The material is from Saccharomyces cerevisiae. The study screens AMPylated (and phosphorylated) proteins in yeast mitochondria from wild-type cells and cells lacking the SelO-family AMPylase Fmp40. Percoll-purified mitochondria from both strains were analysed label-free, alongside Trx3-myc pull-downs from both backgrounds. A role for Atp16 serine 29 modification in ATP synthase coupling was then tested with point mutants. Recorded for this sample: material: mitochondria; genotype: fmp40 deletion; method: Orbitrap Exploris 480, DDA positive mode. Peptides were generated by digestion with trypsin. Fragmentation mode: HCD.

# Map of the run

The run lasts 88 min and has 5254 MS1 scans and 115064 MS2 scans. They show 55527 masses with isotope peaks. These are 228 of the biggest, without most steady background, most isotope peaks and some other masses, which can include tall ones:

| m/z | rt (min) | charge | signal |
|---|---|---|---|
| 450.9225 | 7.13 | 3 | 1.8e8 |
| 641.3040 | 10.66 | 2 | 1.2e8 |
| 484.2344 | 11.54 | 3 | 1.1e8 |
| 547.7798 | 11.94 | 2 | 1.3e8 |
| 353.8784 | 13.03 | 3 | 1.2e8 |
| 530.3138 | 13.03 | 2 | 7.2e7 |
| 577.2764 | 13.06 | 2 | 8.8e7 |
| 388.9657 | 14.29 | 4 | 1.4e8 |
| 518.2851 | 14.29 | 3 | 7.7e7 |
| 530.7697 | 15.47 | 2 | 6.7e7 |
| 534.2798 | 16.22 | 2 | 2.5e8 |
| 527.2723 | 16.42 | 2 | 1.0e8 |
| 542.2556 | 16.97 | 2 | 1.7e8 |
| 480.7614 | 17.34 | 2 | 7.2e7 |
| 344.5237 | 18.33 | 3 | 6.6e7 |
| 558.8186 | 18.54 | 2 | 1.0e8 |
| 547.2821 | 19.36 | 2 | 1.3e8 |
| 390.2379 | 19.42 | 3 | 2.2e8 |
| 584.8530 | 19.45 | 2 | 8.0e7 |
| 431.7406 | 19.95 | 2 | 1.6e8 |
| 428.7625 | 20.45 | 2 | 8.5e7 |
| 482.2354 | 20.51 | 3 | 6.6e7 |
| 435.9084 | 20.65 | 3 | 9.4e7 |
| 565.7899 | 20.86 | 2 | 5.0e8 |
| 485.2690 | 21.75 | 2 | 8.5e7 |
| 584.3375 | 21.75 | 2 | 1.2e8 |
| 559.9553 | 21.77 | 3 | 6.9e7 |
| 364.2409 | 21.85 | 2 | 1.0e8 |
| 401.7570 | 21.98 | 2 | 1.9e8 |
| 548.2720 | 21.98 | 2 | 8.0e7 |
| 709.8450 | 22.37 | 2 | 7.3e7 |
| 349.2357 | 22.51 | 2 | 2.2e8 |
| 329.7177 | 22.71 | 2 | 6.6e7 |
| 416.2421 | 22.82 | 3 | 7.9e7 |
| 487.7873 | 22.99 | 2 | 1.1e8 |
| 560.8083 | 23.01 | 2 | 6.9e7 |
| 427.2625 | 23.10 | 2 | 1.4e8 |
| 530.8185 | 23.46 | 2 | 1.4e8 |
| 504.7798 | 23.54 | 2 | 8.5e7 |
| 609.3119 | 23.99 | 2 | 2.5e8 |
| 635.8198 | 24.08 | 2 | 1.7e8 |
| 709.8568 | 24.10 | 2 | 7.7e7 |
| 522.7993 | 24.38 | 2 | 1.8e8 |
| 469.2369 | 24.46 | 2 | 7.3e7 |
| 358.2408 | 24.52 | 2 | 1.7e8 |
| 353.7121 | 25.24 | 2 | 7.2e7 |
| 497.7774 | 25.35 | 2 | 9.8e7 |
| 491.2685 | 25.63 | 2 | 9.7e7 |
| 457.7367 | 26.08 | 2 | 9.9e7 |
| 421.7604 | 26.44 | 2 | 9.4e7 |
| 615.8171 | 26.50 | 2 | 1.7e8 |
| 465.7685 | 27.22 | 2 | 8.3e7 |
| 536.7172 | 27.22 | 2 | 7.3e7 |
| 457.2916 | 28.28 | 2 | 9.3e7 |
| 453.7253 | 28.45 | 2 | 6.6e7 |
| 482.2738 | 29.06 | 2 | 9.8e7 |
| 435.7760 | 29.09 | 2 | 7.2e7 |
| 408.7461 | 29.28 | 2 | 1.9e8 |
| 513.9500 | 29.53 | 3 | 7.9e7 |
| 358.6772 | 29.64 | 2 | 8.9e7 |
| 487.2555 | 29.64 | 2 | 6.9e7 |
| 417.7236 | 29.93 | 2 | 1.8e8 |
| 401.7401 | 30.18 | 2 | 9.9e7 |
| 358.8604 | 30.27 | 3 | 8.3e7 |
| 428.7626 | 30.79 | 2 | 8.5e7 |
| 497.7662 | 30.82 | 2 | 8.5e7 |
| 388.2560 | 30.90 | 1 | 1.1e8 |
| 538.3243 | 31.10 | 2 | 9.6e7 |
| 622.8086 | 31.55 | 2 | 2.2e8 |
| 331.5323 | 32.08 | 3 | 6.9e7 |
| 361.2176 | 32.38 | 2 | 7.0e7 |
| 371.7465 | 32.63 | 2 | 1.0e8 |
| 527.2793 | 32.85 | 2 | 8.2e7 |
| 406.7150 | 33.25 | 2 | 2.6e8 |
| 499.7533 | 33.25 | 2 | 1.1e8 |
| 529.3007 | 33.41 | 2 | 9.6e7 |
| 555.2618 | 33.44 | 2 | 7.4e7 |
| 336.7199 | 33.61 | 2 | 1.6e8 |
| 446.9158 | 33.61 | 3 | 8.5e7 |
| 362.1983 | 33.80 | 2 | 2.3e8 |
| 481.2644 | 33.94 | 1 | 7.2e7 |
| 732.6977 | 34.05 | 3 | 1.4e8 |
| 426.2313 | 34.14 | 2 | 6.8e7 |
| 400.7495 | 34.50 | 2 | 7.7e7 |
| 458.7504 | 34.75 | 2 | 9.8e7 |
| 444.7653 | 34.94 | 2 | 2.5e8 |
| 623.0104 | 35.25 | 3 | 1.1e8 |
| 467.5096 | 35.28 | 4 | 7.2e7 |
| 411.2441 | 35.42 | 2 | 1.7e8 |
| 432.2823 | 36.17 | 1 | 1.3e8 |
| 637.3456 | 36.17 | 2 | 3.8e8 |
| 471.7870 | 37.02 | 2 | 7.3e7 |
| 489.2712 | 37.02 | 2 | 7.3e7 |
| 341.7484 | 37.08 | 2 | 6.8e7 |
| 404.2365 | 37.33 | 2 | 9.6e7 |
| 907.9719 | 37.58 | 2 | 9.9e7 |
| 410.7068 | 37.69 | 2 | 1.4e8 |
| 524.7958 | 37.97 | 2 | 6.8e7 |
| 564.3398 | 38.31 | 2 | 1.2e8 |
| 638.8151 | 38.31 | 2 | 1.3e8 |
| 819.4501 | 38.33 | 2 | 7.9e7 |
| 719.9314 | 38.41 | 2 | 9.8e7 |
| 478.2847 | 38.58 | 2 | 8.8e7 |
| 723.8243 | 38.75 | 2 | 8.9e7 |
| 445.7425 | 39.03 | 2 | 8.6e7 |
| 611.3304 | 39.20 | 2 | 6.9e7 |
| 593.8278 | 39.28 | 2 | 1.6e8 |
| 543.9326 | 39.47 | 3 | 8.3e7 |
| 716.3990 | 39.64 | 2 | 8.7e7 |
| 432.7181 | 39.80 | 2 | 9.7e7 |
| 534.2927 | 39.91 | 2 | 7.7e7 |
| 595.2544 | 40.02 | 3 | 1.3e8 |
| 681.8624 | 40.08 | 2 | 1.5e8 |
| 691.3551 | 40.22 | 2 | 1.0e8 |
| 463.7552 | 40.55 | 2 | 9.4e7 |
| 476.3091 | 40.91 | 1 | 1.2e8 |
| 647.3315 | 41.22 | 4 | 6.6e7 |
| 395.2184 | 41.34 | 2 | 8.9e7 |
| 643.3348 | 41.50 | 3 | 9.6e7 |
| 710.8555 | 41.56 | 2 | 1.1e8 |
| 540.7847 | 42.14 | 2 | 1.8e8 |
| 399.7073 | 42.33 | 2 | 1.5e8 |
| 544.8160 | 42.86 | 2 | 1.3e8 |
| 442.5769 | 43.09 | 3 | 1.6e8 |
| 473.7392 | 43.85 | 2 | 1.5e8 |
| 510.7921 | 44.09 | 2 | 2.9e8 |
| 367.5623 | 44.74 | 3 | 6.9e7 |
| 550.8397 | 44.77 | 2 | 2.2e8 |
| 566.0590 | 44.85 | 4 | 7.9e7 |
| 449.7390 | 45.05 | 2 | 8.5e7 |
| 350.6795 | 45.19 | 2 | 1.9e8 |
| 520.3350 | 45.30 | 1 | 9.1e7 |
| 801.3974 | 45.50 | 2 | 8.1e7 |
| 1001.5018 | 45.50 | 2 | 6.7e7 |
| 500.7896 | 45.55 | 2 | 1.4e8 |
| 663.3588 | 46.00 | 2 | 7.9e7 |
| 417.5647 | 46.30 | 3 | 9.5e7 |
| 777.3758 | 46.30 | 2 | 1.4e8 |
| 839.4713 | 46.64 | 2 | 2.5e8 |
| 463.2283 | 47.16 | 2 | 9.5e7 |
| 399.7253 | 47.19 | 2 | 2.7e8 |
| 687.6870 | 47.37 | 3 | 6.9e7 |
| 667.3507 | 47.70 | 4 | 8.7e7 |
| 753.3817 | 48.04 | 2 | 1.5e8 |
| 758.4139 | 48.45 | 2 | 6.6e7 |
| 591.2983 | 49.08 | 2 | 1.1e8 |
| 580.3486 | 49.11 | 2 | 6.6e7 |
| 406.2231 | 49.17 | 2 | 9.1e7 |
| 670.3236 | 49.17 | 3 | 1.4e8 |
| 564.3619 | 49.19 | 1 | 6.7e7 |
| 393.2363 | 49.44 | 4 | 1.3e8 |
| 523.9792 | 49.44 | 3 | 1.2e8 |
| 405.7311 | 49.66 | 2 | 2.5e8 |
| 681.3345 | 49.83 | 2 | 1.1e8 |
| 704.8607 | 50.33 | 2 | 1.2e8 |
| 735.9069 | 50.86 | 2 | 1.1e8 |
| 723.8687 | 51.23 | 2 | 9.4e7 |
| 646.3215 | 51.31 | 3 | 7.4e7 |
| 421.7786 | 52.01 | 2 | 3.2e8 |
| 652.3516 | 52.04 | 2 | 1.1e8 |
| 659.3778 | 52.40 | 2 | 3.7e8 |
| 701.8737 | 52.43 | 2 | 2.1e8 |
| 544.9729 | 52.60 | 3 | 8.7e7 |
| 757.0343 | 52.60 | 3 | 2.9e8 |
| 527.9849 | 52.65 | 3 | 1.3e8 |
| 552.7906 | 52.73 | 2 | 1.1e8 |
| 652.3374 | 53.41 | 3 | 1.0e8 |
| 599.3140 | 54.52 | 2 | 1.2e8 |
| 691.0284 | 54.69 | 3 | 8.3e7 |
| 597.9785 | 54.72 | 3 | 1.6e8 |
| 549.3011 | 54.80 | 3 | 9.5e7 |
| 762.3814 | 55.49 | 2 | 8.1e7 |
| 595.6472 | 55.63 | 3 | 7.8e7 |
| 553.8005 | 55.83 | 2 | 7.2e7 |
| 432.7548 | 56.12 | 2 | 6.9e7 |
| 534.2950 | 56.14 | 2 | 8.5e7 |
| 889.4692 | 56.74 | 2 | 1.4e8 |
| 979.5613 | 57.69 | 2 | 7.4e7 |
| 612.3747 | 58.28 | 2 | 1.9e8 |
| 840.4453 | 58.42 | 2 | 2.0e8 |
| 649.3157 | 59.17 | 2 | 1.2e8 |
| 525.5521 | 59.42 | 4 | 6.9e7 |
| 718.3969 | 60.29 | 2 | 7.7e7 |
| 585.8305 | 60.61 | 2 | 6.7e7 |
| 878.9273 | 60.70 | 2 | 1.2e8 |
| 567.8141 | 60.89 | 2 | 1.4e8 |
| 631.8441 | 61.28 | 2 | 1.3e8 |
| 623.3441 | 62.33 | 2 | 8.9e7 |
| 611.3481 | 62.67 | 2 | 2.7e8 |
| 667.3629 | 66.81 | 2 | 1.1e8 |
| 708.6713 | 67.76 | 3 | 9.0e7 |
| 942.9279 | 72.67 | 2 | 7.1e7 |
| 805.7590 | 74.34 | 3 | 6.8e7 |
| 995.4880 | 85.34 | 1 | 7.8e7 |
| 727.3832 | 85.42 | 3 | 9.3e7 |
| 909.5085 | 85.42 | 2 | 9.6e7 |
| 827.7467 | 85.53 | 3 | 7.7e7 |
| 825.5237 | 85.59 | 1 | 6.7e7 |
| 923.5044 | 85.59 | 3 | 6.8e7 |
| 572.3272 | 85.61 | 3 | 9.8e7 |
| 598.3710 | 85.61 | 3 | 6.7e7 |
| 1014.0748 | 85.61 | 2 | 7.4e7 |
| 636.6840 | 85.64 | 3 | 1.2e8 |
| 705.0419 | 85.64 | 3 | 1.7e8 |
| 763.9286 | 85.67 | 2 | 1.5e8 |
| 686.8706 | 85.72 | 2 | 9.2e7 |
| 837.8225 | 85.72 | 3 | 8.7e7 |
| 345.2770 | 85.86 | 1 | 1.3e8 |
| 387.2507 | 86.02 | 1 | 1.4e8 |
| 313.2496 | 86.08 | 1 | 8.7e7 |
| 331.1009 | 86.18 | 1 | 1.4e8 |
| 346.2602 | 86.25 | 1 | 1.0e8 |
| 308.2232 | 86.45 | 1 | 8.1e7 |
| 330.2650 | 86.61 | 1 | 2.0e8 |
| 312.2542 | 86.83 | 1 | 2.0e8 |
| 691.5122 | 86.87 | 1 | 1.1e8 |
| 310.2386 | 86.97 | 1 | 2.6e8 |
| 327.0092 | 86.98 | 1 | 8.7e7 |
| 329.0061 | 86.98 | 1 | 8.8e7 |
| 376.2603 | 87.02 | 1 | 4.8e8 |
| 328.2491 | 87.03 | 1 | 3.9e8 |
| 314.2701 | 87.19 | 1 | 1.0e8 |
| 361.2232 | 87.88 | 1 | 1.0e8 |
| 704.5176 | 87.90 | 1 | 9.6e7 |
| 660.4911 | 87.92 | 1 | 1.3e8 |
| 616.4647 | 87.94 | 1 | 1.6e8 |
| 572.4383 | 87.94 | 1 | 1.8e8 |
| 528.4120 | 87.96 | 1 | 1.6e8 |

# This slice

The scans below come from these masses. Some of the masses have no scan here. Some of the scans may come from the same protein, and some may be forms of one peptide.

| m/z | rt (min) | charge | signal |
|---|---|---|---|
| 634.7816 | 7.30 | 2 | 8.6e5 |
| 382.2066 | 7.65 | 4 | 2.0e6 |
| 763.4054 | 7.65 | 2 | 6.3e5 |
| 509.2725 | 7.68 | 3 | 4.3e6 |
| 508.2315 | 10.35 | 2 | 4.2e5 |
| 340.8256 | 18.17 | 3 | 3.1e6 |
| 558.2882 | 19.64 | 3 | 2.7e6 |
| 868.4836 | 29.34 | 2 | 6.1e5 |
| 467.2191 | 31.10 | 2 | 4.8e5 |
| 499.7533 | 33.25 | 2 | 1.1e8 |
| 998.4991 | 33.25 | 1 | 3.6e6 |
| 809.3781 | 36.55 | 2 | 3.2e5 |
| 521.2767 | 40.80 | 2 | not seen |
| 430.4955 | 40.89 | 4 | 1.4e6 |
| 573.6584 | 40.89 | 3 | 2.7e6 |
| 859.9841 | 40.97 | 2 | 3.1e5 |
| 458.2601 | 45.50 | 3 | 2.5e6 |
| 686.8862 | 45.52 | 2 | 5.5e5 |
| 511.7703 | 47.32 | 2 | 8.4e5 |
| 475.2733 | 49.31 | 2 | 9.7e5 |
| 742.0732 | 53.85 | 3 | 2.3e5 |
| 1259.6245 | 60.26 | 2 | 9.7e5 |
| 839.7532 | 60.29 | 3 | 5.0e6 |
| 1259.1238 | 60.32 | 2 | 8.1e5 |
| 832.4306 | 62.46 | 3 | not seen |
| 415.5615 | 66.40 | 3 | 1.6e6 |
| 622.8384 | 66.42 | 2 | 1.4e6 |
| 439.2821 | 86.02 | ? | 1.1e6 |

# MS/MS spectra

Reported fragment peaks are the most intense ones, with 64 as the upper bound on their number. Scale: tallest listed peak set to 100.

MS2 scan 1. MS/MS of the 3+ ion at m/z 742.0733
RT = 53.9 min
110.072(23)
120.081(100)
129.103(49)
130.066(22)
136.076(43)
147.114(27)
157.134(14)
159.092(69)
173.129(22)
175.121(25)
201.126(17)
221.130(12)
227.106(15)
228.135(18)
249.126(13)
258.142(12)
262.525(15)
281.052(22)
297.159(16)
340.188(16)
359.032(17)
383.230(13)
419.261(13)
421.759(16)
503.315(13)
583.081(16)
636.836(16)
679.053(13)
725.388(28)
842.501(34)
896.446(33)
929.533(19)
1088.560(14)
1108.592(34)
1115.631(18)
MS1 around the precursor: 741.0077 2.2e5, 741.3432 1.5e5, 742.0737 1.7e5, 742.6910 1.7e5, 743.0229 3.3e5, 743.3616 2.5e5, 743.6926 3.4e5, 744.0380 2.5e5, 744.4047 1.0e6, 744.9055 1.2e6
Assignments:
y1	147.114
y4	503.315
y7	842.501
y7 2+	421.759
y8	929.533
y9	1115.631
b9	896.446
b11	1108.592
y1-H2O	129.103
int PEI	340.188
immonium H	110.072
immonium W	159.092
Sequences that fit:
#1 LM[Oxidation]ALAHGADLVWSPEIIDKK at M+1: probable, 85%
#2 anything else: unlikely, 15%
Protein: tRNA-dihydrouridine(20) synthase [NAD(P)+] (SMM1, P53720)

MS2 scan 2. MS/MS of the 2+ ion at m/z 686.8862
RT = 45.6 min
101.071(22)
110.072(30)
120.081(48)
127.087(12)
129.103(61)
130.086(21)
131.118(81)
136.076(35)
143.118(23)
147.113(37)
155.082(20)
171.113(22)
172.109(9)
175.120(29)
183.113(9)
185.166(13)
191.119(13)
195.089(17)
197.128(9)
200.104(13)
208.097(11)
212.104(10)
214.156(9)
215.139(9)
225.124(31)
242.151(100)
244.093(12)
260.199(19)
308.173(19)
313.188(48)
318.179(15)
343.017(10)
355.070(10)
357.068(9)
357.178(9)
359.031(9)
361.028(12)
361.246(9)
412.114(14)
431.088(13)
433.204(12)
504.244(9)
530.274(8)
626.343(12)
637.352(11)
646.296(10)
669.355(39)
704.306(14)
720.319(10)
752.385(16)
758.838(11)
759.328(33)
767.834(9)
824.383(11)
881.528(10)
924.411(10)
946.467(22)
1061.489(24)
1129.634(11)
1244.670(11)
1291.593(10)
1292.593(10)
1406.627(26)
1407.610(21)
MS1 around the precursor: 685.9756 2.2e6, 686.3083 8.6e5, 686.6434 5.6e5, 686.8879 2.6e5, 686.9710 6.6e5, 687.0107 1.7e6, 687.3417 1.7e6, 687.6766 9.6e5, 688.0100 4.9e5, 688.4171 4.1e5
Assignments:
y1	175.120
y7	881.528
y9	1129.634
y10	1244.670
immonium H	110.072
immonium F	120.081
Sequences that fit:
#1 KDFTTIEHLLR: probable, 90%
Protein: Succinate dehydrogenase assembly factor 1, mitochondrial (SDH6, Q3E785)

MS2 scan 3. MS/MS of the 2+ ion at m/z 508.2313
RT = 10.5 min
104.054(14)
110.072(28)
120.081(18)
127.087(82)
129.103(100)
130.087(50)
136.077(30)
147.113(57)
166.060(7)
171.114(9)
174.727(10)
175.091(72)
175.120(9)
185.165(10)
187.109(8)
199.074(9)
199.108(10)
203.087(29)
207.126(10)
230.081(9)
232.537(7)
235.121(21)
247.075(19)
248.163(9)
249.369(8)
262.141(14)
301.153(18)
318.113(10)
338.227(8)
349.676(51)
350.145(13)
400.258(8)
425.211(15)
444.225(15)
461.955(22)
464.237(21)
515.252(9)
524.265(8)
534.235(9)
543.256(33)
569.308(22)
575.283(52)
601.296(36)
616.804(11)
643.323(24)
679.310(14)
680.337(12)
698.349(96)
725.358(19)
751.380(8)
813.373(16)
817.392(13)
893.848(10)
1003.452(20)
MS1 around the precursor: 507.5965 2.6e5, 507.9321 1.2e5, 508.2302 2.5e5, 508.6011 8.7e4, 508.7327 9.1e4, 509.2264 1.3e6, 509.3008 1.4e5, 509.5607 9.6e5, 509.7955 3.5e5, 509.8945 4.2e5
Assignments:
y1	147.113
y2	248.163
y4	464.237
y5	601.296
y5 2+	301.153
y6	698.349
y6 2+	349.676
y7	813.373
b2	203.087
b3	318.113
y1-H2O	129.103
y1-NH3	130.087
y6-H2O	680.337
a2	175.091
int PH-CO	207.126
int PH	235.121
int MD	247.075
int DPH	350.145
immonium M	104.054
immonium H	110.072
Sequences that fit:
#1 AMDPHDTTK: confident, 99%
Protein: NADH-cytochrome b5 reductase 1 (CBR1, P38626)

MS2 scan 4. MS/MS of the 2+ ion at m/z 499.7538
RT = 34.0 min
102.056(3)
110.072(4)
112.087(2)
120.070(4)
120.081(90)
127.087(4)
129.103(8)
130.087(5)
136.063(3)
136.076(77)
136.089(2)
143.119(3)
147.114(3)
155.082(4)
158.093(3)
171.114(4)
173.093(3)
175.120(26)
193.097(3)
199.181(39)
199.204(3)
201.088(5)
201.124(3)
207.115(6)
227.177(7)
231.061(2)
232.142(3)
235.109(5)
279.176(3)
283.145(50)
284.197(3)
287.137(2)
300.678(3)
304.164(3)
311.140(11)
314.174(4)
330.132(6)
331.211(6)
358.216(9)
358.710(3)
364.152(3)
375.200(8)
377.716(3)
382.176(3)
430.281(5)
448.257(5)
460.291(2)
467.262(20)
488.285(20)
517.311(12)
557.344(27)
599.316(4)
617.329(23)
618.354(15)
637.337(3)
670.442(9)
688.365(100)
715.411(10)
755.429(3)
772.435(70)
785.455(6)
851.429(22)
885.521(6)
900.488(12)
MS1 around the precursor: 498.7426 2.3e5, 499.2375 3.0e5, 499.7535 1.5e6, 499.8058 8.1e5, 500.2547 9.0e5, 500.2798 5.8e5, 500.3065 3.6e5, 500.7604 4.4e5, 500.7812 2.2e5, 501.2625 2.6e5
Assignments:
y1	175.120
y2	304.164
y3	375.200
y4	488.285
y5	617.329
y6	688.365
y7	851.429
b2	311.140
b3	382.176
y1-NH3	158.093
y2-NH3	287.137
y5-H2O	599.316
a2	283.145
int AE-CO	173.093
int AE	201.088
int YA-CO	207.115
int YA	235.109
int AEL	314.174
int YAE	364.152
immonium E	102.056
immonium R-NH3	112.087
immonium F	120.081
immonium Y	136.076
Sequences that fit:
#1 FYAELAER: confident, 99%
Protein: Cytochrome c oxidase subunit 9, mitochondrial (COX9, P07255)

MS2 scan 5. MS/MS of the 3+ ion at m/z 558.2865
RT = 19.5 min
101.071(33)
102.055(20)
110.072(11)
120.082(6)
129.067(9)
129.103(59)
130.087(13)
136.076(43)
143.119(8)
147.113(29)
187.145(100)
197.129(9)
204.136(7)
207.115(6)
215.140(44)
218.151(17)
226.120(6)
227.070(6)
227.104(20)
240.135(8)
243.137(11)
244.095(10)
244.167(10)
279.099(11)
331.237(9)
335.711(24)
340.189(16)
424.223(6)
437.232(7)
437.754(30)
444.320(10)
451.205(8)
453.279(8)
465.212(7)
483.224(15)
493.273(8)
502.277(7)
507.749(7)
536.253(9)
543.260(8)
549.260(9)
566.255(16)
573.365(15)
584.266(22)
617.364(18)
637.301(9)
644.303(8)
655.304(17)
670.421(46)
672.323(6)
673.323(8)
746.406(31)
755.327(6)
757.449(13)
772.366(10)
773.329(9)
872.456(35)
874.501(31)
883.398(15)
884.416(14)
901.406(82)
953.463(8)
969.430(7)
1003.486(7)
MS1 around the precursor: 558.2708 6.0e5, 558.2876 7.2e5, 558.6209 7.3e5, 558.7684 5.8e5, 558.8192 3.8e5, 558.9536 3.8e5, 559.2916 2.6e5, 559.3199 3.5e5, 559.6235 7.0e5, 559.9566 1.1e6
Assignments:
y1	147.113
y2	218.151
y3	331.237
y4	444.320
y5	573.365
y6	670.421
y6 2+	335.711
y7	757.449
b2	244.095
b6	673.323
y1-H2O	129.103
y1-NH3	130.087
b2-NH3	227.070
b4-H2O	483.224
b5-H2O	584.266
b6-H2O	655.304
a1	101.071
int PEL	340.189
immonium E	102.055
Sequences that fit:
#1 QN[Deamidated]KETAQDSPELLAK: likely, 70%
#2 Q[Deamidated]NKETAQDSPELLAK: unlikely, 30%
Protein: Protein CBP3, mitochondrial (CBP3, P21560)

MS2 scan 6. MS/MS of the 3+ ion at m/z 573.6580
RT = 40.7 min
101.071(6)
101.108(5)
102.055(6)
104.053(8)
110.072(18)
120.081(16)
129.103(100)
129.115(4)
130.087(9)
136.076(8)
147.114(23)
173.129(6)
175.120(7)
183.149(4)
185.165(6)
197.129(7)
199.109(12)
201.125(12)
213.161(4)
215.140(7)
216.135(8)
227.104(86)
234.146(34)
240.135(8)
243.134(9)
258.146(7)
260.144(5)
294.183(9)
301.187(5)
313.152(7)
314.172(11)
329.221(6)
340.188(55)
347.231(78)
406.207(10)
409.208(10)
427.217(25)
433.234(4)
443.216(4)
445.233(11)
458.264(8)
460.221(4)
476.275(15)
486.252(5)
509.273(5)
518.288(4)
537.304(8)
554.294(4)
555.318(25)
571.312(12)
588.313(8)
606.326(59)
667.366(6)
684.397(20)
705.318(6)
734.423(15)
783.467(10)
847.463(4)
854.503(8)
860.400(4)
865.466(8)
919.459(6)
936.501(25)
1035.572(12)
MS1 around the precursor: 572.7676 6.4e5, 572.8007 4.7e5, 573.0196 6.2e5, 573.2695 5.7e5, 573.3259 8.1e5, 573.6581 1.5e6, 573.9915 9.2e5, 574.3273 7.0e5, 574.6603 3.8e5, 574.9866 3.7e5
Assignments:
y1	147.114
y2	294.183
y4	509.273
y5	606.326
y6	734.423
y7	865.466
y7 2+	433.234
y8	936.501
y9	1035.572
y9 2+	518.288
b2	258.146
b5	571.312
b6	684.397
b7	783.467
b8	854.503
y1-H2O	129.103
y1-NH3	130.087
y5-H2O	588.313
y7-H2O	847.463
b2-H2O	240.135
b6-NH3	667.366
a1	101.108
int PSQ	313.152
int LEA	314.172
int ELEA	443.216
int PSQF	460.221
immonium Q	101.071
immonium E	102.055
immonium M	104.053
immonium F	120.081
Sequences that fit:
#1 KELEALVAMKPSQFK: confident, 99%
Protein: NADH-cytochrome b5 reductase 1 (CBR1, P38626)

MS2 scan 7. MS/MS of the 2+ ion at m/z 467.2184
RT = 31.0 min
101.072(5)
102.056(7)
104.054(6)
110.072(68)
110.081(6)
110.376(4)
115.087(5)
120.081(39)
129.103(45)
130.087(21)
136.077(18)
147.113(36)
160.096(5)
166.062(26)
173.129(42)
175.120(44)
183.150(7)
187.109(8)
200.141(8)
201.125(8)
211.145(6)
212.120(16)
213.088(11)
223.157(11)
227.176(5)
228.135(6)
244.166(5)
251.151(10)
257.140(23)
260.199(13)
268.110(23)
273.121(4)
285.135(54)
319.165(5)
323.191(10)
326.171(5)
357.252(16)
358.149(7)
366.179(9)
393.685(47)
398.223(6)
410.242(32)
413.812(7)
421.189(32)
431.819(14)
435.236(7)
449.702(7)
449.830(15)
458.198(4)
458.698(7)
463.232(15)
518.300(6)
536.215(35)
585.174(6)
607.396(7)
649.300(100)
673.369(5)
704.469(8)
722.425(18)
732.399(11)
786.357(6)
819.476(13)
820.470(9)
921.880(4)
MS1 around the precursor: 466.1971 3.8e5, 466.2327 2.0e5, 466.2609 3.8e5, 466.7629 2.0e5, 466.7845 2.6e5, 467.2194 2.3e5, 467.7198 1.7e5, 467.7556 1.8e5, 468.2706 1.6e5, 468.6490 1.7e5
Assignments:
y1	175.120
y3	421.189
y4	536.215
y5	649.300
y6	786.357
y6 2+	393.685
b2	285.135
b3	398.223
y2-NH3	273.121
a2	257.140
int HL-CO	223.157
int HL	251.151
int HLD	366.179
immonium M	104.054
immonium H	110.072
immonium F	120.081
Sequences that fit:
#1 FHLDMDR: confident, 98%
Protein: Protein CBP3, mitochondrial (CBP3, P21560)

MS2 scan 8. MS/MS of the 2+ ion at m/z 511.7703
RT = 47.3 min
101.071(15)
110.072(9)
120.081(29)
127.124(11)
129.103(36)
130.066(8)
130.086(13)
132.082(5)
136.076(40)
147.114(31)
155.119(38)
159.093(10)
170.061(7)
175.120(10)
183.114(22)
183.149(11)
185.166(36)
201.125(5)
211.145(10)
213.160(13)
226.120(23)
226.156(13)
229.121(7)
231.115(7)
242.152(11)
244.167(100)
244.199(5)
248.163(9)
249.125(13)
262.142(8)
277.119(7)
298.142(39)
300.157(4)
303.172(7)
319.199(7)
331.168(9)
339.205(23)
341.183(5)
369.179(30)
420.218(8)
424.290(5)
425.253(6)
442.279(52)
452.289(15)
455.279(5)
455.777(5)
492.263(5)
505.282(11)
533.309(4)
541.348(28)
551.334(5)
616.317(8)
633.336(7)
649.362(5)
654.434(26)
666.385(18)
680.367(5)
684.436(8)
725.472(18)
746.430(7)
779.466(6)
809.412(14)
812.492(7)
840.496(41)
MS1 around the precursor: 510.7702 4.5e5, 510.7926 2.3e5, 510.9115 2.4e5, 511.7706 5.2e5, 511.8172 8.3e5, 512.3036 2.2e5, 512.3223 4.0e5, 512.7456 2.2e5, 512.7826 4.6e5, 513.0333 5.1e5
Assignments:
y1	147.114
y2	248.163
y3	319.199
y4	505.282
y5	633.336
y6	746.430
b2	277.119
y1-H2O	129.103
y1-NH3	130.086
y5-NH3	616.317
a2	249.125
immonium Q	101.071
immonium F	120.081
immonium W	159.093
Sequences that fit:
#1 EFIQWATK: confident, 99%
Protein: tRNA-dihydrouridine(20) synthase [NAD(P)+] (SMM1, P53720)
Probable co-eluting peptide: LPQILVDPK/2 at m/z 511.82, with b2 211.145, y2 244.167, b3 339.205, b4 452.289, y6 684.436, b7 779.466, y7 812.492

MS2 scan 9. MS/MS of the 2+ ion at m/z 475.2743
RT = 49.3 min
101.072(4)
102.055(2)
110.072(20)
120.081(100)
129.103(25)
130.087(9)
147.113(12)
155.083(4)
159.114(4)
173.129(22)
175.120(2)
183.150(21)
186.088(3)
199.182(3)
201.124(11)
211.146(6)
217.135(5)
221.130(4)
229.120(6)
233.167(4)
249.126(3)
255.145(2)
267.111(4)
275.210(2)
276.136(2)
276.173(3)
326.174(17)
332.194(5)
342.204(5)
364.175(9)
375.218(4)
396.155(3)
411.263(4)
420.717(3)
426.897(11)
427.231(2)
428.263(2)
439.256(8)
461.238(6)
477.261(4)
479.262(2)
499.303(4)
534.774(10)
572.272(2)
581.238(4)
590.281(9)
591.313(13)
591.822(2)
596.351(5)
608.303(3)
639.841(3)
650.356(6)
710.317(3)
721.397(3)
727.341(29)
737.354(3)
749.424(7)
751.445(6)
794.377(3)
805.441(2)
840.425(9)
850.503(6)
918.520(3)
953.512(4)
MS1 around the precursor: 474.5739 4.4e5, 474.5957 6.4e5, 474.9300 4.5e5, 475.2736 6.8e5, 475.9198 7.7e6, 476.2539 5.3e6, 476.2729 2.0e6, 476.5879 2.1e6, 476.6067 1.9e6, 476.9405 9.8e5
Assignments:
y1	147.113
y5	650.356
y6	749.424
b2	201.124
y1-H2O	129.103
y1-NH3	130.087
a2	173.129
immonium Q	101.072
immonium F	120.081
Sequences that fit:
#1 SLVFQLDK: confident, 98%
Protein: Malate dehydrogenase, peroxisomal (MDH3, P32419)
Probable co-eluting peptide: FPLDLIHEEGQK/3 at m/z 475.92, with y3 332.194, y4 461.238, y5 590.281, y6 727.341, y7 840.425, y8 953.512

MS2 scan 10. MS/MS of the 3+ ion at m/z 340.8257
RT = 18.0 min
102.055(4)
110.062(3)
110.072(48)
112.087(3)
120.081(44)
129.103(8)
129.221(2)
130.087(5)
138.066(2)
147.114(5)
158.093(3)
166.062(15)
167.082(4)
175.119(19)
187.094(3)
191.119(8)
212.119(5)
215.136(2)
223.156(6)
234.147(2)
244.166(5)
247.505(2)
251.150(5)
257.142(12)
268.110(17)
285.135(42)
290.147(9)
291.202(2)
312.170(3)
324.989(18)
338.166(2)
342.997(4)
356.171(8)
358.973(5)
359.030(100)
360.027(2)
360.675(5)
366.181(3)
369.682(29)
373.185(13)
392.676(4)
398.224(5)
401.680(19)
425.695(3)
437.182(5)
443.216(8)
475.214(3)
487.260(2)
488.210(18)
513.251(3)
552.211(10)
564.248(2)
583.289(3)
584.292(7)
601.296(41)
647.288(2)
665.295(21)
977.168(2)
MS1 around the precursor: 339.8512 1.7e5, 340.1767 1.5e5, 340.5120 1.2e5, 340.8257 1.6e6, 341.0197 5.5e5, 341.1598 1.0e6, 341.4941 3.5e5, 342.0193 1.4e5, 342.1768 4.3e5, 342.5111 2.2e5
Assignments:
y1	175.119
y2	290.147
y3	437.182
y4	552.211
y5	665.295
y6 2+	401.680
y7 2+	475.214
b3	356.171
y1-NH3	158.093
y3-CH4SO	373.185
y4-CH4SO	488.210
y5-CH4SO	601.296
y5-H2O	647.288
y6-CH4SO 2+	369.682
y6-H2O 2+	392.676
y7-CH4SO 2+	443.216
b3-H2O	338.166
a2	191.119
int HLD	366.181
immonium H	110.072
immonium R-NH3	112.087
immonium F	120.081
Sequences that fit:
#1 AFHLDM[Oxidation]DR: confident, 99%
Protein: Protein CBP3, mitochondrial (CBP3, P21560)

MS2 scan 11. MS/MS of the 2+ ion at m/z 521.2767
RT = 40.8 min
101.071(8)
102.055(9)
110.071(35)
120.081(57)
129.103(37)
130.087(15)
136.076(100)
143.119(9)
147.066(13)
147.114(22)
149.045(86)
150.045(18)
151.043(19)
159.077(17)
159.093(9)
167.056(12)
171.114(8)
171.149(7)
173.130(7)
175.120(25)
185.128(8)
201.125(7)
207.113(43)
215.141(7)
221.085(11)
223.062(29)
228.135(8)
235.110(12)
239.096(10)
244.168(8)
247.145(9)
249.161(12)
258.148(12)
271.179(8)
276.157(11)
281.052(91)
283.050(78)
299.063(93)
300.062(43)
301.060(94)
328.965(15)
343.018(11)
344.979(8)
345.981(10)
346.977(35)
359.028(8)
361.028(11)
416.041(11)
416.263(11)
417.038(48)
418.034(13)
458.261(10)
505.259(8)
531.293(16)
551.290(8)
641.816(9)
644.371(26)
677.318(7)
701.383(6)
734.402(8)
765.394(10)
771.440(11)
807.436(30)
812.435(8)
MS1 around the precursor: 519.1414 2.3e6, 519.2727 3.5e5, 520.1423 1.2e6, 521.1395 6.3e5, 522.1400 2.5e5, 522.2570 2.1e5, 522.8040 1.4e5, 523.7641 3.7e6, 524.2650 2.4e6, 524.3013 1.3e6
Assignments:
y1	175.120
y3	416.263
y4	531.293
y5	644.371
y6	807.436
b2	235.110
y2-NH3	271.179
a2	207.113
immonium Q	101.071
immonium Y	136.076
Sequences that fit:
#1 AYYLDQIR: confident, 98%
Protein: tRNA pseudouridine(31) synthase (PUS6, P53294)

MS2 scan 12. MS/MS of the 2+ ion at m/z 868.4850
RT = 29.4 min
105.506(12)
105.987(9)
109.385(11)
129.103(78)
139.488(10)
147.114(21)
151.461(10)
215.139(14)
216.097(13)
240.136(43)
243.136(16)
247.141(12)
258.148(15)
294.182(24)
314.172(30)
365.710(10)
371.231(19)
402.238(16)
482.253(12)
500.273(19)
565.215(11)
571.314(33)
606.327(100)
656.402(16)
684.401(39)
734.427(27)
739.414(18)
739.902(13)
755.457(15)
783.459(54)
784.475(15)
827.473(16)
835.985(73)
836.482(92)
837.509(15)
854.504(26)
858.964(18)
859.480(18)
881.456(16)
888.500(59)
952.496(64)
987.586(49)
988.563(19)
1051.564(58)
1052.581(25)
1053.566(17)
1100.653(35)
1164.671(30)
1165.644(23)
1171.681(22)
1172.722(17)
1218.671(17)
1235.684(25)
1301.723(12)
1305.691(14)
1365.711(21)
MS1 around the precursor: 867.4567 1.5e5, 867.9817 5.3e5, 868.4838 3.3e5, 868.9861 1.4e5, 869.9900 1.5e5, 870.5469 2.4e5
Assignments:
y1	147.114
y2	294.182
y5	606.327
y6	734.427
y7	881.456
y8	952.496
y9	1051.564
y10	1164.671
y11	1235.684
y13 2+	739.414
b2	258.148
b3	371.231
b4	500.273
b5	571.314
b6	684.401
b7	783.459
b8	854.504
y1-H2O	129.103
y8-CH4SO	888.500
y10-CH4SO	1100.653
y11-NH3	1218.671
b2-H2O	240.136
b4-H2O	482.253
b8-H2O	836.482
a6	656.402
p-CH4SO 2+	835.985
p-H2O 2+	858.964
p-NH3 2+	859.480
int EL-CO	215.139
int EL	243.136
int LEA	314.172
Sequences that fit:
#1 KELEALVAM[Oxidation]KPSQFK at M+1: confident, 99%
Protein: NADH-cytochrome b5 reductase 1 (CBR1, P38626)

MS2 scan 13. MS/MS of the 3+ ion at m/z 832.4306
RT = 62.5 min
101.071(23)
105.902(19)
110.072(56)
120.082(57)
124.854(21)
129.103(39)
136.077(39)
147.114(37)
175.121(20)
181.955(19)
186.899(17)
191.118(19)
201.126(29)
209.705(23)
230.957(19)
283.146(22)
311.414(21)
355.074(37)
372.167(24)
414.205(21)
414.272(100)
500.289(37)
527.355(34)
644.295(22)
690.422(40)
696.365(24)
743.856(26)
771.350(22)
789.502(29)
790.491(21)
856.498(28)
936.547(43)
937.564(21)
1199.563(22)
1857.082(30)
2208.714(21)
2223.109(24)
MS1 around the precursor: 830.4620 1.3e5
Assignments:
y1	147.114
y4	414.272
y5	527.355
y6	690.422
y7	789.502
y8	936.547
b3	372.167
b13 2+	743.856
y1-H2O	129.103
int SL	201.126
immonium H	110.072
immonium F	120.082
immonium Y	136.077
Sequences that fit:
#1 SFHNEKPETESLSAFVYLPGLK at M+2: probable, 85%
#2 anything else: unlikely, 15%
Protein: Malate dehydrogenase, peroxisomal (MDH3, P32419)

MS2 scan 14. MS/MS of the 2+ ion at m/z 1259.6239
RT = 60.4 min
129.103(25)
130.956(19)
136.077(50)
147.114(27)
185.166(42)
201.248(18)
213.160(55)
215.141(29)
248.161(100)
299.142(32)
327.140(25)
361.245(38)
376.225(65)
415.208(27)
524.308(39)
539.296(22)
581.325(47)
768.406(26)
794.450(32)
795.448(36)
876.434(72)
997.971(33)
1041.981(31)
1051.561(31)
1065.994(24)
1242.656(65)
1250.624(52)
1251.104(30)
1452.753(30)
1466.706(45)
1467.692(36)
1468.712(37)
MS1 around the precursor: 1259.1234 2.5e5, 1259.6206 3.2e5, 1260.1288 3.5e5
Assignments:
y1	147.114
y2	248.161
y3	361.245
y4	524.308
y5	581.325
y8	794.450
y10	1051.561
b2	213.160
b3	376.225
b4	539.296
b12	1466.706
y1-H2O	129.103
a2	185.166
p-NH3 2+	1250.624
int IT	215.141
immonium Y	136.077
y8 isotope	795.448
Sequences that fit:
#1 IVYYLDSPDREDWAGGVGYITK at M+1: probable, 90%
Protein: a variant or close relative of NADH-cytochrome b5 reductase 1 (CBR1, P38626)

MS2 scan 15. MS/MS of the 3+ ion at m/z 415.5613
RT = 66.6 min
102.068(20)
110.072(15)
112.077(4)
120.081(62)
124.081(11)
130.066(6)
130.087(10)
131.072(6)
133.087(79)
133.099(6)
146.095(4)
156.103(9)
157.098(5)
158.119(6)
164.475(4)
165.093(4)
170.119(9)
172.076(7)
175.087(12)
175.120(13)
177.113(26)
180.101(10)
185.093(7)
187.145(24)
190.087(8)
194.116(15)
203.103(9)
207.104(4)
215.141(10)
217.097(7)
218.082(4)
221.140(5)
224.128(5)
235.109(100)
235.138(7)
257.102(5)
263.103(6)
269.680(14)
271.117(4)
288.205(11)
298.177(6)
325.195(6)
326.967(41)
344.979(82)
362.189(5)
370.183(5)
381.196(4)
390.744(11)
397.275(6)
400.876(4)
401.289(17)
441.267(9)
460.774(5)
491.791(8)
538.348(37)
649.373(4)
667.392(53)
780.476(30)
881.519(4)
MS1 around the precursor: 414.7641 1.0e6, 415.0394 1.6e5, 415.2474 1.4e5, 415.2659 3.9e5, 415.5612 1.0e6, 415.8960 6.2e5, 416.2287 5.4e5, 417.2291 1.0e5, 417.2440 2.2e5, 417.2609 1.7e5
Assignments:
y1	175.120
y2	288.205
y3	401.289
y4	538.348
y4 2+	269.680
y5	667.392
y6	780.476
y6 2+	390.744
y7	881.519
y7 2+	441.267
y8 2+	491.791
b2	263.103
y5-H2O	649.373
y5-H2O 2+	325.195
a2	235.109
int TT-H2O	185.093
int TI-CO	187.145
int TT	203.103
int TI	215.141
immonium H	110.072
immonium F	120.081
Sequences that fit:
#1 DFTTIEHLLR: confident, 99%
Protein: Succinate dehydrogenase assembly factor 1, mitochondrial (SDH6, Q3E785)

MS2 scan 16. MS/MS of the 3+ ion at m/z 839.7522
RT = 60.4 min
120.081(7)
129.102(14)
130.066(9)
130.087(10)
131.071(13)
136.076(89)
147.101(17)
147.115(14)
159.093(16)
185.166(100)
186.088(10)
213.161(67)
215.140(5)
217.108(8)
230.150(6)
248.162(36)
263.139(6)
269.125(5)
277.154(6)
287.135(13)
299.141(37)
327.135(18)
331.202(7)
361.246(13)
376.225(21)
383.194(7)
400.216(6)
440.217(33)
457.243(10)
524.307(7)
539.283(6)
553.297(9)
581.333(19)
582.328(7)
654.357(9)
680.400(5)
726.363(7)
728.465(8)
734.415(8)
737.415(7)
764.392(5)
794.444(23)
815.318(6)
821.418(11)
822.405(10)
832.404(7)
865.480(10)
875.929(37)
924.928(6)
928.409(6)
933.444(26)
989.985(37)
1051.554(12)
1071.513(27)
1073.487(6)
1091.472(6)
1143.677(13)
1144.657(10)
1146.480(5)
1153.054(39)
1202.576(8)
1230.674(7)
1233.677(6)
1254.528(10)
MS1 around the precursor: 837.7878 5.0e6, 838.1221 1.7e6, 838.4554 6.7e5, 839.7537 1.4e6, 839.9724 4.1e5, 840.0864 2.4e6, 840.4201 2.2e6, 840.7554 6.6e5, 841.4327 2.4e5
Assignments:
y1	147.115
y2	248.162
y3	361.246
y4	524.307
y5	581.333
y6	680.400
y7	737.415
y8	794.444
y9	865.480
y10	1051.554
y13 2+	726.363
y15 2+	832.404
y16 2+	875.929
y17 2+	933.444
y18 2+	989.985
y19 2+	1071.513
y20 2+	1153.054
y21 2+	1202.576
b2	213.161
b3	376.225
b4	539.283
y1-H2O	129.102
y1-NH3	130.087
y2-H2O	230.150
y17-NH3 2+	924.928
a2	185.166
int AGG	186.088
int IT	215.140
int VY	263.139
int YL	277.154
int YY-CO	299.141
int YY	327.135
int YYL	440.217
immonium Y	136.076
immonium W	159.093
Sequences that fit:
#1 IVYYLDSPDREDWAGGVGYITK: confident, 99%
Protein: a variant or close relative of NADH-cytochrome b5 reductase 1 (CBR1, P38626)

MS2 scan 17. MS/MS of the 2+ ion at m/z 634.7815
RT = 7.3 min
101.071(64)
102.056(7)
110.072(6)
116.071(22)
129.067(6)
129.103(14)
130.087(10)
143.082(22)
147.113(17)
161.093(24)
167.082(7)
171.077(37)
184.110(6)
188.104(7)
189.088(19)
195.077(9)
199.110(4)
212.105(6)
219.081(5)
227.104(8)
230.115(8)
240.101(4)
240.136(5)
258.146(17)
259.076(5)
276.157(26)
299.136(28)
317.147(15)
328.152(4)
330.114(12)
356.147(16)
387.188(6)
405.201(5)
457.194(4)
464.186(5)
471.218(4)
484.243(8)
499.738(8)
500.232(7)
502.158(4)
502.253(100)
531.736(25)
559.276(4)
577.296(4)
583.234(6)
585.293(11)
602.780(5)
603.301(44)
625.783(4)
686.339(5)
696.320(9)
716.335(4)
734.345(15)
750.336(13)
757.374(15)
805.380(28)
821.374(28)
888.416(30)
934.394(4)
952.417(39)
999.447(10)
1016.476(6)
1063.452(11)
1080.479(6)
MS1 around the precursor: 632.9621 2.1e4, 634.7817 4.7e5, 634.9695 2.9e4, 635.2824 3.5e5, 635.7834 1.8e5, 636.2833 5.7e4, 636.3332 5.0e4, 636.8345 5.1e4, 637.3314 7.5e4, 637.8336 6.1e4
Assignments:
y1	147.113
y2	276.157
y3	405.201
y4	502.253
y5	603.301
y6	734.345
y7	805.380
y8	952.417
y9	1080.479
b2	189.088
b3	317.147
b4	464.186
y1-H2O	129.103
y1-NH3	130.087
y2-H2O	258.146
y3-H2O	387.188
y4-H2O	484.243
y5-H2O	585.293
y6-H2O	716.335
y8-CH4SO	888.416
y9-CH4SO	1016.476
y9-NH3	1063.452
y9-H2O 2+	531.736
b2-H2O	171.077
b3-H2O	299.136
a2	161.093
p-CH4SO 2+	602.780
p-H2O 2+	625.783
int TP	199.110
int TQ-H2O	212.105
int M[Oxidation]A	219.081
int PE	227.104
int TQ	230.115
int TPE	328.152
int PEE	356.147
int TPEE	457.194
immonium Q	101.071
immonium E	102.056
Sequences that fit:
#1 STQM[Oxidation]AMTPEEK: probable, 95%
Protein: BolA-like protein 3 (BOL3, P39724)

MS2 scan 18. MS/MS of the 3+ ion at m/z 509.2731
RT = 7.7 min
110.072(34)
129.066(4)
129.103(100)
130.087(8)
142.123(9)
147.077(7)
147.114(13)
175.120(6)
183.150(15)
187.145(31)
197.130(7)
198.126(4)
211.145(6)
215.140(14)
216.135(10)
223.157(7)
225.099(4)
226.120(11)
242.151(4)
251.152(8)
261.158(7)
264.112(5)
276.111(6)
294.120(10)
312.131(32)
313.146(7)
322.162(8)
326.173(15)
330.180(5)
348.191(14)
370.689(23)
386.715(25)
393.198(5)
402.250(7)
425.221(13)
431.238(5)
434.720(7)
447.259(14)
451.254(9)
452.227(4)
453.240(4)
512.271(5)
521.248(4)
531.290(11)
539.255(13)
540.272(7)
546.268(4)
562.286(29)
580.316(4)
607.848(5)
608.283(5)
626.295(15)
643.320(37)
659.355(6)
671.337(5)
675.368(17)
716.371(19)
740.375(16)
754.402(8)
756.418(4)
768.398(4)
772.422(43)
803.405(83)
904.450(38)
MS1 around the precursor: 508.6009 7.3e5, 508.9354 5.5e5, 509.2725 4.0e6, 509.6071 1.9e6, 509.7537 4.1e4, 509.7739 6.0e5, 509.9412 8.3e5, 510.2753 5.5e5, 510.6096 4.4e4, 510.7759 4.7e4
Assignments:
y1	147.114
y2	261.158
y3	348.191
y4	447.259
y5	562.286
y6	675.368
y7	772.422
y7 2+	386.715
y11 2+	607.848
y12 3+	451.254
b3	312.131
b4	425.221
b5	539.255
b6	626.295
b10 2+	540.272
y1-H2O	129.103
y1-NH3	130.087
y3-H2O	330.180
y7-H2O	754.402
b3-H2O	294.120
b5-H2O	521.248
b6-H2O	608.283
a2	147.077
int PLD	326.173
int SHLN	452.227
int PLDVS	512.271
immonium H	110.072
Sequences that fit:
#1 SSHLNSKPLDVSNK: confident, 99%
Protein: Protein CBP3, mitochondrial (CBP3, P21560)

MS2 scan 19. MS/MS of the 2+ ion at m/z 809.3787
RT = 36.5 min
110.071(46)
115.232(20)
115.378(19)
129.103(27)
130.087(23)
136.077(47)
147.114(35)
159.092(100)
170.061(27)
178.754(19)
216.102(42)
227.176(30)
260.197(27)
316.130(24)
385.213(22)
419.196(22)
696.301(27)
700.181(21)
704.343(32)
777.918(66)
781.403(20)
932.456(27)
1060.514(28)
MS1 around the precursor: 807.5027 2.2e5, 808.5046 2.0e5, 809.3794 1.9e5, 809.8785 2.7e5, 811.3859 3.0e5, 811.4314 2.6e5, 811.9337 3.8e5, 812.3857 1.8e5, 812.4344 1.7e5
Assignments:
y1	147.114
y2	260.197
y6	704.343
y8	932.456
y9	1060.514
b2	316.130
y1-H2O	129.103
y1-NH3	130.087
immonium W	159.092
Sequences that fit:
#1 WENQQDLDAEELK: confident, 99%
Protein: tRNA pseudouridine(31) synthase (PUS6, P53294)

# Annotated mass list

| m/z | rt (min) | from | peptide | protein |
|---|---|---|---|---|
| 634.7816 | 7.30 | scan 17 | STQM[Oxidation]AMTPEEK | BOL3 |
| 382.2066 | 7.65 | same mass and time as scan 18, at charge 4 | SSHLNSKPLDVSNK | CBP3 |
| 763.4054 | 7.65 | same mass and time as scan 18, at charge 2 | SSHLNSKPLDVSNK | CBP3 |
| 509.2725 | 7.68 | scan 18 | SSHLNSKPLDVSNK | CBP3 |
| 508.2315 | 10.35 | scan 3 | AMDPHDTTK | CBR1 |
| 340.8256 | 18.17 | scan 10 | AFHLDM[Oxidation]DR | CBP3 |
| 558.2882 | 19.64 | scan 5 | QN[Deamidated]KETAQDSPELLAK (site uncertain) | CBP3 |
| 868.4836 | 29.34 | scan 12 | KELEALVAM[Oxidation]KPSQFK at M+1 | CBR1 |
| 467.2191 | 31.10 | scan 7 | FHLDMDR | CBP3 |
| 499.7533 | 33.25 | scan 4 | FYAELAER | COX9 |
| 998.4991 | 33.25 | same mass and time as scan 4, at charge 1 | FYAELAER | COX9 |
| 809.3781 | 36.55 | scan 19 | WENQQDLDAEELK | PUS6 |
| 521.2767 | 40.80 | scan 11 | AYYLDQIR | PUS6 |
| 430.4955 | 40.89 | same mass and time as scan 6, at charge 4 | KELEALVAMKPSQFK | CBR1 |
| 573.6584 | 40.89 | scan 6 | KELEALVAMKPSQFK | CBR1 |
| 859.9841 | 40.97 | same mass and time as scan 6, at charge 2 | KELEALVAMKPSQFK | CBR1 |
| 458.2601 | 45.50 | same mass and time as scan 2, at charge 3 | KDFTTIEHLLR | SDH6 |
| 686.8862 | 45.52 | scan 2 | KDFTTIEHLLR | SDH6 |
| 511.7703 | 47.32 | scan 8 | EFIQWATK | SMM1 |
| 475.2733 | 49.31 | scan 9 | SLVFQLDK | MDH3 |
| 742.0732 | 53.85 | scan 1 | LM[Oxidation]ALAHGADLVWSPEIIDKK at M+1 | SMM1 |
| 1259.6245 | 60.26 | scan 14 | IVYYLDSPDREDWAGGVGYITK at M+1 | a variant or close relative of CBR1 |
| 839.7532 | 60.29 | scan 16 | IVYYLDSPDREDWAGGVGYITK | a variant or close relative of CBR1 |
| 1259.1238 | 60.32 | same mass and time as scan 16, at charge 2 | IVYYLDSPDREDWAGGVGYITK | a variant or close relative of CBR1 |
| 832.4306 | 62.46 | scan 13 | SFHNEKPETESLSAFVYLPGLK at M+2 | MDH3 |
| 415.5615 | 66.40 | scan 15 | DFTTIEHLLR | SDH6 |
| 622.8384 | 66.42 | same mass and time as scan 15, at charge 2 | DFTTIEHLLR | SDH6 |
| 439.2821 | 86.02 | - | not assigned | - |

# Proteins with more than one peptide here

- Scans 1 and 8: 2 peptides of tRNA-dihydrouridine(20) synthase [NAD(P)+] (SMM1, P53720). These scans cover residues 23-42 and 278-285 of its 384 residues.
- Scans 2 and 15: 2 peptides of Succinate dehydrogenase assembly factor 1, mitochondrial (SDH6, Q3E785). These scans cover residues 51-61 of its 79 residues.
- Scans 3, 6, 12, 14 and 16: 3 peptides of NADH-cytochrome b5 reductase 1 (CBR1, P38626) or of its close relatives.
- Scans 5, 7, 10 and 18: 4 peptides of Protein CBP3, mitochondrial (CBP3, P21560). These scans cover residues 36-64 and 102-109 of its 335 residues.
- Scans 9 and 13: 2 peptides of Malate dehydrogenase, peroxisomal (MDH3, P32419). These scans cover residues 200-207 and 251-272 of its 343 residues.
- Scans 11 and 19: 2 peptides of tRNA pseudouridine(31) synthase (PUS6, P53294). These scans cover residues 52-59 and 324-336 of its 404 residues.